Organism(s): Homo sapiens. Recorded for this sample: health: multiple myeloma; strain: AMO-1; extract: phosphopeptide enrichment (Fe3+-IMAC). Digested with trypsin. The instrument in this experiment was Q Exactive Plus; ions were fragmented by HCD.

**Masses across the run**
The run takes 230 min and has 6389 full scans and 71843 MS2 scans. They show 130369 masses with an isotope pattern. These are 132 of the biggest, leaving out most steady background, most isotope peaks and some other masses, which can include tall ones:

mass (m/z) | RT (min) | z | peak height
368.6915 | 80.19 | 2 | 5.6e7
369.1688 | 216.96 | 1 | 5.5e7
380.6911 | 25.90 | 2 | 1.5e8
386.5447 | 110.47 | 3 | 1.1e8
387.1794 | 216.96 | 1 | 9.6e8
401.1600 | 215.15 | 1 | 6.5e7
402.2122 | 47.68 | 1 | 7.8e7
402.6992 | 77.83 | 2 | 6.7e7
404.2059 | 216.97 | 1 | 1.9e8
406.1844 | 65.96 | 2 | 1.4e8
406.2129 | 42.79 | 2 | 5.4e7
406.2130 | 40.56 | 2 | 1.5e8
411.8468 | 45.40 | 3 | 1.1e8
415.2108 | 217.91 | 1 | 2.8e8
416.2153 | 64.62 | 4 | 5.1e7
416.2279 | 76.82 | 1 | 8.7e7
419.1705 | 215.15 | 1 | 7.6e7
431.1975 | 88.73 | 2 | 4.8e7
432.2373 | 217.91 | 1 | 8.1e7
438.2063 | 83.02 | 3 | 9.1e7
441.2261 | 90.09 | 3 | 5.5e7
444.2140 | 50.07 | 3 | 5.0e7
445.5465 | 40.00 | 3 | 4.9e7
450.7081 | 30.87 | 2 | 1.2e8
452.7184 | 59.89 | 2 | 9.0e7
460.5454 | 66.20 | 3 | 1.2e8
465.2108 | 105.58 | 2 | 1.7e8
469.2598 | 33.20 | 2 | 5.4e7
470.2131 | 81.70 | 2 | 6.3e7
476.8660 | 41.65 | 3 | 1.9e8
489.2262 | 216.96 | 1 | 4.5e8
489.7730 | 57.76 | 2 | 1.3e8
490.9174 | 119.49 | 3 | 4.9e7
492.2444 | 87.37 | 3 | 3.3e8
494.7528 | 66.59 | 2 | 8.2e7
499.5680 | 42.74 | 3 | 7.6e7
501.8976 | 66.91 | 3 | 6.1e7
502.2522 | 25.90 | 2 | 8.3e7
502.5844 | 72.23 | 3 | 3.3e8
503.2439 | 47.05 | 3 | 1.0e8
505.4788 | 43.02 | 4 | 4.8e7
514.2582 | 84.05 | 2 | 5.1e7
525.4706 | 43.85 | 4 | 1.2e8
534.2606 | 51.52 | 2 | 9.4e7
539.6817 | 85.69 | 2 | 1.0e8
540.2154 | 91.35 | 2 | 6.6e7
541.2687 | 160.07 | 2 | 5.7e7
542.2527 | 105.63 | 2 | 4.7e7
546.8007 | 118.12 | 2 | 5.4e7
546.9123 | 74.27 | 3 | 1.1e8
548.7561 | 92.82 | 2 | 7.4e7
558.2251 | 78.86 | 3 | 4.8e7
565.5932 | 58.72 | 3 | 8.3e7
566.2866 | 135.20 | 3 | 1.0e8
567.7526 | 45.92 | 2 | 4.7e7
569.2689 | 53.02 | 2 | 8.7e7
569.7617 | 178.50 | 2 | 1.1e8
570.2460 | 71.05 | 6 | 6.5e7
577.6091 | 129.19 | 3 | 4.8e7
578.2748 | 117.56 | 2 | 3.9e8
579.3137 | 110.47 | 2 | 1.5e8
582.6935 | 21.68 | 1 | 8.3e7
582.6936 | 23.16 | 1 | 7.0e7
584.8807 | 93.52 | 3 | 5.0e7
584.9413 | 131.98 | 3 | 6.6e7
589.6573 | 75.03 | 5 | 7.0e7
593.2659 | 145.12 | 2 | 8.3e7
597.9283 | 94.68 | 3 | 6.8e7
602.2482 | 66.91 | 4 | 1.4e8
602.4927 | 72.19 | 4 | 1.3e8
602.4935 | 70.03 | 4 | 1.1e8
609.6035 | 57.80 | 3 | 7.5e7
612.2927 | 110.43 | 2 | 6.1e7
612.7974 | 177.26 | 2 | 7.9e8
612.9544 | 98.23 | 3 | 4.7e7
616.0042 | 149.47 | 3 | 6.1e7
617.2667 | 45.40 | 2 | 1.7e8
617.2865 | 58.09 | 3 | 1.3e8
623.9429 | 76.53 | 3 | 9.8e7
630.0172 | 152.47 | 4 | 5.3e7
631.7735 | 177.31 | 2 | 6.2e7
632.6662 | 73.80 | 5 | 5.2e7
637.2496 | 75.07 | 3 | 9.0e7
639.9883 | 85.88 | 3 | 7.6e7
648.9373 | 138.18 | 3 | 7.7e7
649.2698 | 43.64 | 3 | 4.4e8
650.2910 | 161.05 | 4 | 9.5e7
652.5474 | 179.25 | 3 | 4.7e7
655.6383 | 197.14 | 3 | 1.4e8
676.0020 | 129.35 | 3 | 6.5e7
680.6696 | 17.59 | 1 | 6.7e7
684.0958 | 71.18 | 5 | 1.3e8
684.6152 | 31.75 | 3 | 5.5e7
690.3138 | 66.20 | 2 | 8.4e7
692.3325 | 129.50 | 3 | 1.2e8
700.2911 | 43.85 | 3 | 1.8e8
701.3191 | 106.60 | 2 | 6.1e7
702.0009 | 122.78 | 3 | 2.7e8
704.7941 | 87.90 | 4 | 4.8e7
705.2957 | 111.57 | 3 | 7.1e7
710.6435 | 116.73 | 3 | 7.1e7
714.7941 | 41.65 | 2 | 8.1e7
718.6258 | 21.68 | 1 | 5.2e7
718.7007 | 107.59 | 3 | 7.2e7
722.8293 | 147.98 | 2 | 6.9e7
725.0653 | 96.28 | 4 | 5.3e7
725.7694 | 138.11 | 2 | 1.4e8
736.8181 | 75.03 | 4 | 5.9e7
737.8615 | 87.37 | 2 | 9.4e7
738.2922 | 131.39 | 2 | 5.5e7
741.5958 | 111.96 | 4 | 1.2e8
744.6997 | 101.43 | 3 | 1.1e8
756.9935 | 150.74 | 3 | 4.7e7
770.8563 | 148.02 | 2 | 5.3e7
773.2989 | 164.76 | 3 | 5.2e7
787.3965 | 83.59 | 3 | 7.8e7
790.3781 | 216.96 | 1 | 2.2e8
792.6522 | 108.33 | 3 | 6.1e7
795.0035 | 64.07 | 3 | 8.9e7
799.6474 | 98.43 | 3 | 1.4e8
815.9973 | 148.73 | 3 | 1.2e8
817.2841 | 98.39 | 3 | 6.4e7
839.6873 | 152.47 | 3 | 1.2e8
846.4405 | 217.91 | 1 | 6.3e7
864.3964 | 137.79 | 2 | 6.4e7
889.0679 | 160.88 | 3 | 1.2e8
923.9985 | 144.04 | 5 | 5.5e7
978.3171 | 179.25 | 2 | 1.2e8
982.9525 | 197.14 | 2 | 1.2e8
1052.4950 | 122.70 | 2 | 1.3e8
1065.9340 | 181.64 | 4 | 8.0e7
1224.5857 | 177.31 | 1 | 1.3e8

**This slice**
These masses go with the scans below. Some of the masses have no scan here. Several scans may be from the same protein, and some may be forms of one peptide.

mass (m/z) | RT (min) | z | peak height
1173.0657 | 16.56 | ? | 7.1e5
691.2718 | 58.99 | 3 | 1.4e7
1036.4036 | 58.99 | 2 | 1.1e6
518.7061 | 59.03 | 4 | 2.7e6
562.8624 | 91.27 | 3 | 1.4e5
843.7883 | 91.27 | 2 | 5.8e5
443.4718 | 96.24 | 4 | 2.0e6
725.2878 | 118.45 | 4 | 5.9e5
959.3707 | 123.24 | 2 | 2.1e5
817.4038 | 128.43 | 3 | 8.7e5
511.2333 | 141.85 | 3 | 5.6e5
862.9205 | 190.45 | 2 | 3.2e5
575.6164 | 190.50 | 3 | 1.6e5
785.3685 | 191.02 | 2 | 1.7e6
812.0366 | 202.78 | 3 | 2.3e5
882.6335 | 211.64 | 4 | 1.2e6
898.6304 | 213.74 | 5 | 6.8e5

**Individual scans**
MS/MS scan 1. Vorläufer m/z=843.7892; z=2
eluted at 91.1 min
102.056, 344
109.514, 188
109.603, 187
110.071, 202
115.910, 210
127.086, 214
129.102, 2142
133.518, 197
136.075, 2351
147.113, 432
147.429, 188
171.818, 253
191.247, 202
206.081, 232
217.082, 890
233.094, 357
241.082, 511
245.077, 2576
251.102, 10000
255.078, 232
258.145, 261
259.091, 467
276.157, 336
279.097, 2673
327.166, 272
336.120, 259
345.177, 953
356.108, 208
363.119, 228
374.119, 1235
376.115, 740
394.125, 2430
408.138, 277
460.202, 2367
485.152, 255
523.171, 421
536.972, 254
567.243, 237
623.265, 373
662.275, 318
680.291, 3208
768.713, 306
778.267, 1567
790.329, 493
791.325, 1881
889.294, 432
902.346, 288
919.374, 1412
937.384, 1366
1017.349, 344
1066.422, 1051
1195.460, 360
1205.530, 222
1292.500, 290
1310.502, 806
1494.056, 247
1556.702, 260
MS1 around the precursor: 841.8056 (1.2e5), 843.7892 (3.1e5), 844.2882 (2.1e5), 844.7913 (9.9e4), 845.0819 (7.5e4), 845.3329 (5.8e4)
Likeliest peptide: DYDEEEQGYDS(+79.97)EK
Posterior probability: 99%
From: Serine/arginine-rich splicing factor 11 (SRSF11, Q05519)
Fragment matches: 147.113 (y1) | 276.157 (y2) | 778.267 (y6) | 279.097 (b2) | 394.125 (b3) | 523.171 (b4) | 129.102 (y1-18) | 258.145 (y2-18) | 345.177 (y3-98) | 460.202 (y4-98) | 623.265 (y5-98) | 680.291 (y6-98) | 889.294 (y7-17) | 937.384 (y8-98) | 1017.349 (y8-18) | 1066.422 (y9-98) | 1310.502 (y11-98) | 376.115 (b3-18) | 251.102 (a2) | 217.082 (int DE-28) | 241.082 (int EE-18) | 245.077 (int DE) | 259.091 (int EE) | 336.120 (int GYD) | 356.108 (int DEE-18) | 374.119 (int DEE) | 408.138 (int YDE) | 102.056 (imm(E)) | 136.075 (imm(Y))

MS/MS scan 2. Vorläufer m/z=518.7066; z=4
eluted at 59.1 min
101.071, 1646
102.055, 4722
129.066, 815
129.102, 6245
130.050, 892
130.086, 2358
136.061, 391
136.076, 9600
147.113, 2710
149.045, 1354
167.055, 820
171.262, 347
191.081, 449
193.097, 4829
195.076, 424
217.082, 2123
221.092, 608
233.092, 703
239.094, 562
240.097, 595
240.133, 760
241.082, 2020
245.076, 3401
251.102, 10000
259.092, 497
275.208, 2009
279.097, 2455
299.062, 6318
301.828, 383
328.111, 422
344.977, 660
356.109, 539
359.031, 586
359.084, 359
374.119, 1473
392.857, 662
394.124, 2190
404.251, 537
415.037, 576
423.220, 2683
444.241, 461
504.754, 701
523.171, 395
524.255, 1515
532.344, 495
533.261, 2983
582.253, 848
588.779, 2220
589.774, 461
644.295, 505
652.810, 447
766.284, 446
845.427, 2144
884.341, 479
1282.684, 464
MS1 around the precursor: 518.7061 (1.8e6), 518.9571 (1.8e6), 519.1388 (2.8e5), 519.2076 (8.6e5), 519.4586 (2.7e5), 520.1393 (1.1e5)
Relative to scan 1, the neutral mass is about 385.23 Da heavier. Shared peaks include that scan's b2, b3, b4 and y1.
Likeliest peptide: DYDEEEQGYDS(+79.97)EKEKK
Posterior probability: 99%
From: Serine/arginine-rich splicing factor 11 (SRSF11, Q05519)
Fragment matches: 147.113 (y1) | 275.208 (y2) | 404.251 (y3) | 532.344 (y4) | 582.253 (y9^2) | 279.097 (b2) | 394.124 (b3) | 523.171 (b4) | 129.102 (y1-18) | 130.086 (y1-17) | 423.220 (y7-98^2) | 504.754 (y8-98^2) | 533.261 (y9-98^2) | 251.102 (a2) | 193.097 (int GY-28) | 217.082 (int DE-28) | 221.092 (int GY) | 241.082 (int EE-18) | 245.076 (int DE) | 259.092 (int EE) | 356.109 (int DEE-18) | 374.119 (int DEE) | 101.071 (imm(Q)) | 102.055 (imm(E)) | 136.076 (imm(Y))

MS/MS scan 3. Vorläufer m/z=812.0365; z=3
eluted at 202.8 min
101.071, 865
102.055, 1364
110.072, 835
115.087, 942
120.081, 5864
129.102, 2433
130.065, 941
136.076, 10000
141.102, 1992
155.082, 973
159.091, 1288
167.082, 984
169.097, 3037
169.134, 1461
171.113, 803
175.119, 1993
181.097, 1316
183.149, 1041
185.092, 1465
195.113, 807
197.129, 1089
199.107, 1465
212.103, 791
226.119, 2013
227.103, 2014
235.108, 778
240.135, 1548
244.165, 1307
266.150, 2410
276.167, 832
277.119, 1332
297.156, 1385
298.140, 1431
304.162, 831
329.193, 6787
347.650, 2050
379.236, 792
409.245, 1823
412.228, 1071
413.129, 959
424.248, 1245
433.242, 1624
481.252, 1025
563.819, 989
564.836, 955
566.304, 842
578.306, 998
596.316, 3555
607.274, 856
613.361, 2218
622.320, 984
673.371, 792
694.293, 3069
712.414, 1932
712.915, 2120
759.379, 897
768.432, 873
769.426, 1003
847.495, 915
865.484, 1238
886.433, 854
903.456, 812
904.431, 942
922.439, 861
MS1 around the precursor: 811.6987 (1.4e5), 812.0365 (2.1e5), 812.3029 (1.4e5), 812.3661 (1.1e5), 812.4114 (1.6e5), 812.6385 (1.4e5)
Likeliest peptide: QKDFLDGVYAFEYYPST(+79.97)PGR with an M+1 precursor
Posterior probability: 80%
Other possibilities: QKDFLDGVYAFEYYPS(+79.97)TPGR with an M+1 precursor (5%)
The doubt is over which residue is modified.
From: Filamin-B (FLNB, O75369)
Fragment matches (best match): 175.119 (y1) | 329.193 (y3) | 694.293 (y6) | 347.650 (y6^2) | 903.456 (b8) | 412.228 (y4-98) | 596.316 (y6-98) | 759.379 (y7-98) | 922.439 (y8-98) | 240.135 (b2-17) | 120.081 (b2-18^2) | 886.433 (b8-17) | 101.071 (a1) | 102.055 (imm(E)) | 136.076 (imm(Y))

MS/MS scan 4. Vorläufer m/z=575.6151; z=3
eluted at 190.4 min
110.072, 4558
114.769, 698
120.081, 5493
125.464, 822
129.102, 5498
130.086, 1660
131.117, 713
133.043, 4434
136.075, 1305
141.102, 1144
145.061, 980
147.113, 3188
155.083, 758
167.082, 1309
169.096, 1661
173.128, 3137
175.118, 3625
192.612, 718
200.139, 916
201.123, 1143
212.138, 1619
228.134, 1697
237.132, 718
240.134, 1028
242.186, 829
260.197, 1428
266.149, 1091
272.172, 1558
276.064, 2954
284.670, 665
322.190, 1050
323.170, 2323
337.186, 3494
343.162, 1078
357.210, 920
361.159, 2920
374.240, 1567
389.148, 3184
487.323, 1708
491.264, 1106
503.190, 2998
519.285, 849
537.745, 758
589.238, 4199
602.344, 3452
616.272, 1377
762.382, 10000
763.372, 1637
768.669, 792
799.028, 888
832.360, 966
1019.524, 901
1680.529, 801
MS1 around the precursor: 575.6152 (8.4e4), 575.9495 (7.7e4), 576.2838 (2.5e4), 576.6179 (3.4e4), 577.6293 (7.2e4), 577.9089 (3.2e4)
Likeliest peptide: APS(+79.97)VATVGSIC(+57.02)DLNLK
Posterior probability: 95%
Other possibilities: APSVAT(+79.97)VGSIC(+57.02)DLNLK (5%)
The doubt is over which residue is modified.
From: Filamin-B (FLNB, O75369)
Fragment matches (best match): 147.113 (y1) | 260.197 (y2) | 374.240 (y3) | 487.323 (y4) | 602.344 (y5) | 762.382 (y6) | 1019.524 (y9) | 169.096 (b2) | 129.102 (y1-18) | 130.086 (y1-17) | 242.186 (y2-18) | 357.210 (y3-17) | 337.186 (b4-98) | 589.238 (b6-18) | 832.360 (b9-18) | 141.102 (a2) | 343.162 (int DLN) | 389.148 (int IC(+57.02)D) | 503.190 (int C(+57.02)DLN) | 133.043 (imm(C(cam)))

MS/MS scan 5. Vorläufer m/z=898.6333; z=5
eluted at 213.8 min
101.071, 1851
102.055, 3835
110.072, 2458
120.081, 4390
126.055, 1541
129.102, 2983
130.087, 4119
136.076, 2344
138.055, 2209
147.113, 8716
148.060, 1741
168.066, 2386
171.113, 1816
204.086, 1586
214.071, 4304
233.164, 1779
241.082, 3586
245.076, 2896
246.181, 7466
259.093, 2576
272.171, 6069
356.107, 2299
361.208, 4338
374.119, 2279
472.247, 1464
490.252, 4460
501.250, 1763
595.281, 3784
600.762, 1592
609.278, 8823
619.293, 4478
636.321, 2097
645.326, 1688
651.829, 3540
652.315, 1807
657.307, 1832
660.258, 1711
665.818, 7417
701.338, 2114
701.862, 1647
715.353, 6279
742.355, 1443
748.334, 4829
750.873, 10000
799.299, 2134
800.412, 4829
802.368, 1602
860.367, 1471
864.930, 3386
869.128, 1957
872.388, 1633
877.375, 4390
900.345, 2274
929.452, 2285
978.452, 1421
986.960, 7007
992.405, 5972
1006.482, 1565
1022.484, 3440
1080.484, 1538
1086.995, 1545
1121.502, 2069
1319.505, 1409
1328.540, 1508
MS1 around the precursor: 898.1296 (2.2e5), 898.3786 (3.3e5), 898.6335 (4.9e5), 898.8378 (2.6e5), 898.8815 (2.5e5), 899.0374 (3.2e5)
Likeliest peptide: no reliable match

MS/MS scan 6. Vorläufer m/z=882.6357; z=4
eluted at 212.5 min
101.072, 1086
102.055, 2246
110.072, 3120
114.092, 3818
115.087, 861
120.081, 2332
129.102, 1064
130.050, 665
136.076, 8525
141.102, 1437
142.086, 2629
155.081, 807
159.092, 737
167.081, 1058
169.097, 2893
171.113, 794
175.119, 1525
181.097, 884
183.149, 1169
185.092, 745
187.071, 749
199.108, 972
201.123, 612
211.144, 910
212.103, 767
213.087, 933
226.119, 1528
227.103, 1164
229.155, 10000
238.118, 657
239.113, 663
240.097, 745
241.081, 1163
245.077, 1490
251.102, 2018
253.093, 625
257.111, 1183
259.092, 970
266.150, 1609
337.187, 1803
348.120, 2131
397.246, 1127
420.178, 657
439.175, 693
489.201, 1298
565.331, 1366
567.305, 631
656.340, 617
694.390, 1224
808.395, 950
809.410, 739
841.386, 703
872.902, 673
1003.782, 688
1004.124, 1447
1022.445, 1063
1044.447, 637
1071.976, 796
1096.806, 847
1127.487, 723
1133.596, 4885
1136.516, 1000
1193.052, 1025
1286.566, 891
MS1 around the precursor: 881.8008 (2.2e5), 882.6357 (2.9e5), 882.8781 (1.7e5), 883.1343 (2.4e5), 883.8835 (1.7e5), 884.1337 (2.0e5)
Likeliest peptide: unknown

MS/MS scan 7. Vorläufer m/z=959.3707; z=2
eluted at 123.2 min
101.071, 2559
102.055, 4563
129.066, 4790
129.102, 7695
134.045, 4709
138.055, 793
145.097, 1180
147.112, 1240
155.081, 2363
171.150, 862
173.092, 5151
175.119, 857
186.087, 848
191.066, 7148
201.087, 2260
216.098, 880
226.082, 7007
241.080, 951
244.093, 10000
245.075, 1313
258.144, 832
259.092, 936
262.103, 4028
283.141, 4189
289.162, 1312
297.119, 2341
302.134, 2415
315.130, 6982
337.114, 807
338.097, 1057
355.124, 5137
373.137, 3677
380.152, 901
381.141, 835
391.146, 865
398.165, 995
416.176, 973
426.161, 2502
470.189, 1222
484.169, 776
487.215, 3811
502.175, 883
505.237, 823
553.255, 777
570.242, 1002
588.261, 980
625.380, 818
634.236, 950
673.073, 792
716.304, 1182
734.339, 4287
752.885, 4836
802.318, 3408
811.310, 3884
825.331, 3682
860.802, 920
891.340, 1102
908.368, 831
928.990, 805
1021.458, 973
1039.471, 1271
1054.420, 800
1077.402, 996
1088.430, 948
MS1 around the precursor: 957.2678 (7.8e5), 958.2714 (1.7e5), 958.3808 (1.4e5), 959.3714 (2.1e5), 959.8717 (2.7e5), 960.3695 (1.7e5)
Likeliest peptide: TAENATSGET(+79.97)LEENEAGD
Posterior probability: 75%
Other possibilities: TAENATS(+79.97)GETLEENEAGD (20%)
The doubt is over which residue is modified.
From: Proliferation-associated protein 2G4 (PA2G4, Q9UQ80)
Fragment matches (best match): 134.045 (y1) | 191.066 (y2) | 262.103 (y3) | 391.146 (y4) | 634.236 (y6) | 173.092 (b2) | 302.134 (b3) | 416.176 (b4) | 487.215 (b5) | 588.261 (b6) | 244.093 (y3-18) | 373.137 (y4-18) | 1088.430 (y10-98) | 155.081 (b2-18) | 398.165 (b4-18) | 470.189 (b5-17) | 145.097 (a2) | 297.119 (int AEN-18) | 315.130 (int AEN) | 502.175 (int EENE) | 102.055 (imm(E))

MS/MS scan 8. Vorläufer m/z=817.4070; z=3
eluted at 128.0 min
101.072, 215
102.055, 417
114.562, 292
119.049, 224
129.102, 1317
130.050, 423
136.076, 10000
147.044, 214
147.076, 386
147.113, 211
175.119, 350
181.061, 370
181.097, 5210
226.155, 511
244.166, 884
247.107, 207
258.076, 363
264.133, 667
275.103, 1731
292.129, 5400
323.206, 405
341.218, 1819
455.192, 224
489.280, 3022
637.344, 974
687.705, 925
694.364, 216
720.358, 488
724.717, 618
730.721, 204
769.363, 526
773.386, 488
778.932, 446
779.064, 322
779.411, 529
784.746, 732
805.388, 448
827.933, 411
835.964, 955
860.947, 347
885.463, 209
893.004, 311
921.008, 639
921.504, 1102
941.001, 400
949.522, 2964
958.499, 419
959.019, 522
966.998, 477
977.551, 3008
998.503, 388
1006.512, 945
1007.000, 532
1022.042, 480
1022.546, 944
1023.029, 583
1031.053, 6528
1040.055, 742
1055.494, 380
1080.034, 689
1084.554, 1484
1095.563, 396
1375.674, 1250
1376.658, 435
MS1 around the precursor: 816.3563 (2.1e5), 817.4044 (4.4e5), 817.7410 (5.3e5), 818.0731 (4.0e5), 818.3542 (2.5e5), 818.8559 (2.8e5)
Likeliest peptide: YQYGGLNSGRPVT(+79.97)PPRTANPPK
Posterior probability: 65%
Other possibilities: YQYGGLNS(+79.97)GRPVTPPRTANPPK (25%)
The doubt is over which residue is modified.
From: Serine/threonine-protein phosphatase PP1-beta catalytic subunit (PPP1CB, P62140)
Fragment matches (best match): 147.113 (y1) | 244.166 (y2) | 341.218 (y3) | 977.551 (y9) | 489.280 (y9^2) | 998.503 (y19^2) | 1080.034 (y20^2) | 720.358 (y20^3) | 292.129 (b2) | 455.192 (b3) | 1055.494 (b19^2) | 129.102 (y1-18) | 226.155 (y2-18) | 323.206 (y3-18) | 778.932 (y15-98^2) | 835.964 (y16-98^2) | 921.008 (y18-98^2) | 949.522 (y19-98^2) | 1031.053 (y20-98^2) | 275.103 (b2-17) | 1375.674 (b13-98) | 1006.512 (b19-98^2) | 264.133 (a2) | 784.746 (precursor-98^3) | 637.344 (int PPRTAN) | 101.072 (imm(Q)) | 136.076 (imm(Y)) | 921.504 (y18-98^2 13C)

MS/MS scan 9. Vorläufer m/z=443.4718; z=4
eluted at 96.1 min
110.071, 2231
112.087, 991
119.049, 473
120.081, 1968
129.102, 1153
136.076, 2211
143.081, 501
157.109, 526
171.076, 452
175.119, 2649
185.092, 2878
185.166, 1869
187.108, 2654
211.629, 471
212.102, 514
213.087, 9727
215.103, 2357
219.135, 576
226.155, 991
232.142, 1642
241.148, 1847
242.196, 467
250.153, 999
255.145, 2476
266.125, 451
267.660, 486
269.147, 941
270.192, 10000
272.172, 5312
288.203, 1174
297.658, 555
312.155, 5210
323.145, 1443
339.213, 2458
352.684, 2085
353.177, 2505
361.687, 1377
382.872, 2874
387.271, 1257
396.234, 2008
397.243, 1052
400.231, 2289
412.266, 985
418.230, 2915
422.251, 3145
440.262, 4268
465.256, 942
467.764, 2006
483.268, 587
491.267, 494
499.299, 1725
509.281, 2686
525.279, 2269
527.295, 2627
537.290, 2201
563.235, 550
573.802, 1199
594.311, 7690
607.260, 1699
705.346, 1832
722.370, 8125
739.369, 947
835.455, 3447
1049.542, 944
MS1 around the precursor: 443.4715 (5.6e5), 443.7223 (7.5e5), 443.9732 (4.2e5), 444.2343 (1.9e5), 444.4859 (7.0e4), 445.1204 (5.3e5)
Likeliest peptide: RLS(+79.97)TSPDVIQGHQPR
Posterior probability: 80%
Other possibilities: RLSTS(+79.97)PDVIQGHQPR (10%); RLST(+79.97)SPDVIQGHQPR (10%)
The doubt is over which residue is modified.
From: Ubiquitin-conjugating enzyme E2 J1 (UBE2J1, Q9Y385)
Fragment matches (best match): 175.119 (y1) | 272.172 (y2) | 400.231 (y3) | 537.290 (y4) | 269.147 (y4^2) | 594.311 (y5) | 297.658 (y5^2) | 722.370 (y6) | 361.687 (y6^2) | 835.455 (y7) | 418.230 (y7^2) | 467.764 (y8^2) | 1049.542 (y9) | 525.279 (y9^2) | 573.802 (y10^2) | 382.872 (y10^3) | 270.192 (b2) | 157.109 (y1-18) | 255.145 (y2-17) | 705.346 (y6-17) | 353.177 (y6-17^2) | 339.213 (b3-98) | 440.262 (b4-98) | 527.295 (b5-98) | 607.260 (b5-18) | 739.369 (b7-98) | 242.196 (a2) | 185.092 (int SP) | 187.108 (int DV-28) | 213.087 (int PD) | 215.103 (int DV) | 266.125 (int HQ) | 312.155 (int PDV) | 323.145 (int QGH) | 110.071 (imm(H)) | 112.087 (imm(R-17))

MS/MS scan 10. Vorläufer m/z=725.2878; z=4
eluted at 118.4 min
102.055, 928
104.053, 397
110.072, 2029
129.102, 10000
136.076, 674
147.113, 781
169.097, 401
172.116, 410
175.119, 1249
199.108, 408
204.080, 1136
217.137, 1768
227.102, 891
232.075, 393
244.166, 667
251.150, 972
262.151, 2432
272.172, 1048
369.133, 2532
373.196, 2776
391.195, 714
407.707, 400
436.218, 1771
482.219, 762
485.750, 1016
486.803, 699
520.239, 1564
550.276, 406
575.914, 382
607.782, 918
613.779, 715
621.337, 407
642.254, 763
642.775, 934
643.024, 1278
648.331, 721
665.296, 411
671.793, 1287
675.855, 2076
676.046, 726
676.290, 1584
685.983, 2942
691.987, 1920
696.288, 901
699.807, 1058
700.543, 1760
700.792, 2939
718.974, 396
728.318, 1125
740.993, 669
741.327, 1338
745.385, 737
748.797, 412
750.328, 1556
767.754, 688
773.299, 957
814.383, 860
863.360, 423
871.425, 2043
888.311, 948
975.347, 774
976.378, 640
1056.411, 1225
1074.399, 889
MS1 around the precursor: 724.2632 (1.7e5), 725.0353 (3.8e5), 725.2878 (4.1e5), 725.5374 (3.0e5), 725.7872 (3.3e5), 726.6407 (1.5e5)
Likeliest peptide: C(+57.02)AHLC(+57.02)MDSVKTS(+79.97)DDEVGS(+79.97)PKEESR with an M+1 precursor
Posterior probability: 95%
From: Aftiphilin (AFTPH, Q6ULP2)
Fragment matches: 175.119 (y1) | 262.151 (y2) | 391.195 (y3) | 520.239 (y4) | 648.331 (y5) | 745.385 (y6) | 373.196 (y6^2) | 232.075 (b2) | 369.133 (b3) | 482.219 (b4) | 642.254 (b5) | 773.299 (b6) | 888.311 (b7) | 975.347 (b8) | 407.707 (y7-98^2) | 871.425 (y8-98) | 436.218 (y8-98^2) | 485.750 (y9-98^2) | 550.276 (y10-98^2) | 607.782 (y11-98^2) | 665.296 (y12-98^2) | 748.797 (y13-98^2) | 863.360 (y15-98^2) | 1056.411 (b9-18) | 204.080 (a2) | 700.543 (precursor-98^4) | 251.150 (int HL) | 102.055 (imm(E)) | 104.053 (imm(M)) | 110.072 (imm(H)) | 700.792 (precursor-98^4 13C)

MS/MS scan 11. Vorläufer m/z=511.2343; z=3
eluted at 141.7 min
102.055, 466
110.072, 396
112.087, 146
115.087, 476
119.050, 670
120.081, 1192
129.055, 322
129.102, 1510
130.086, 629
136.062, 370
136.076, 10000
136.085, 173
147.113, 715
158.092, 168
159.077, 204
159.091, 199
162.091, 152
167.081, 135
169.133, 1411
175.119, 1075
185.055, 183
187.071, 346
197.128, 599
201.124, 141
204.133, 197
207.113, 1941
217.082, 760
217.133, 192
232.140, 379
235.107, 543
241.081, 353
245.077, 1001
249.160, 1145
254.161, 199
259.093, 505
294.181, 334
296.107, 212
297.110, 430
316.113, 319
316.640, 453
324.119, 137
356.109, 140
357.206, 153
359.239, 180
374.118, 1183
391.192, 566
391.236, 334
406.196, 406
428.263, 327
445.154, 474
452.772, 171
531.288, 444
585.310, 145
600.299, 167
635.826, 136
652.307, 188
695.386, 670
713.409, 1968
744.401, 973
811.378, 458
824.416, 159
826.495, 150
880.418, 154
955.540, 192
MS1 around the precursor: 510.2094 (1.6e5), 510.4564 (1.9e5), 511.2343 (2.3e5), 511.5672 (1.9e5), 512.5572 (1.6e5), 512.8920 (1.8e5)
Likeliest peptide: YADEEIPRS(+79.97)PFK
Posterior probability: 99%
From: Filamin-B (FLNB, O75369)
Fragment matches: 147.113 (y1) | 294.181 (y2) | 391.236 (y3) | 811.378 (y6) | 406.196 (y6^2) | 235.107 (b2) | 129.102 (y1-18) | 130.086 (y1-17) | 713.409 (y6-98) | 357.206 (y6-98^2) | 826.495 (y7-98) | 955.540 (y8-98) | 600.299 (y10-98^2) | 635.826 (y11-98^2) | 207.113 (a2) | 159.077 (int AD-28) | 187.071 (int AD) | 217.082 (int DE-28) | 241.081 (int EE-18) | 245.077 (int DE) | 254.161 (int PR) | 259.093 (int EE) | 316.113 (int ADE) | 356.109 (int DEE-18) | 374.118 (int DEE) | 445.154 (int ADEE) | 102.055 (imm(E)) | 112.087 (imm(R-17)) | 120.081 (imm(F)) | 136.076 (imm(Y))

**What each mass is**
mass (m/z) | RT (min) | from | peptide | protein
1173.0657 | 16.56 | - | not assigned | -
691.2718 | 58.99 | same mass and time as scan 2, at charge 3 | DYDEEEQGYDS(+79.97)EKEKK | SRSF11
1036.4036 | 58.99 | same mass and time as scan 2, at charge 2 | DYDEEEQGYDS(+79.97)EKEKK | SRSF11
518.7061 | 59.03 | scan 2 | DYDEEEQGYDS(+79.97)EKEKK | SRSF11
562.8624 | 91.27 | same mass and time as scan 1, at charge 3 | DYDEEEQGYDS(+79.97)EK | SRSF11
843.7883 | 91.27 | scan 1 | DYDEEEQGYDS(+79.97)EK | SRSF11
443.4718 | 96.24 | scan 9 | RLS(+79.97)TSPDVIQGHQPR (site uncertain) | UBE2J1
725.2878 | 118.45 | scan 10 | C(+57.02)AHLC(+57.02)MDSVKTS(+79.97)DDEVGS(+79.97)PKEESR with an M+1 precursor | AFTPH
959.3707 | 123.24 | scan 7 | TAENATSGET(+79.97)LEENEAGD (site uncertain) | PA2G4
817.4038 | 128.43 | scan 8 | YQYGGLNSGRPVT(+79.97)PPRTANPPK (site uncertain) | PPP1CB
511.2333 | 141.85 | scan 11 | YADEEIPRS(+79.97)PFK | FLNB
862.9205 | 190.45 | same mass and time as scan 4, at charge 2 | APS(+79.97)VATVGSIC(+57.02)DLNLK (site uncertain) | FLNB
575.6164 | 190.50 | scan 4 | APS(+79.97)VATVGSIC(+57.02)DLNLK (site uncertain) | FLNB
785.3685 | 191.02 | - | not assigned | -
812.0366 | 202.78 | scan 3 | QKDFLDGVYAFEYYPST(+79.97)PGR with an M+1 precursor (site uncertain) | FLNB
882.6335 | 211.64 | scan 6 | not assigned | -
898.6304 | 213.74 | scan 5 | not assigned | -

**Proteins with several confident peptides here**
- Scans 1 and 2: 2 peptides of Serine/arginine-rich splicing factor 11 (SRSF11, Q05519). These scans cover residues 424-439 of its 484 residues.
- Scans 3, 4 and 11: 3 peptides of Filamin-B (FLNB, O75369). These scans cover residues 503-522, 1497-1508 and 2105-2120 of its 2602 residues.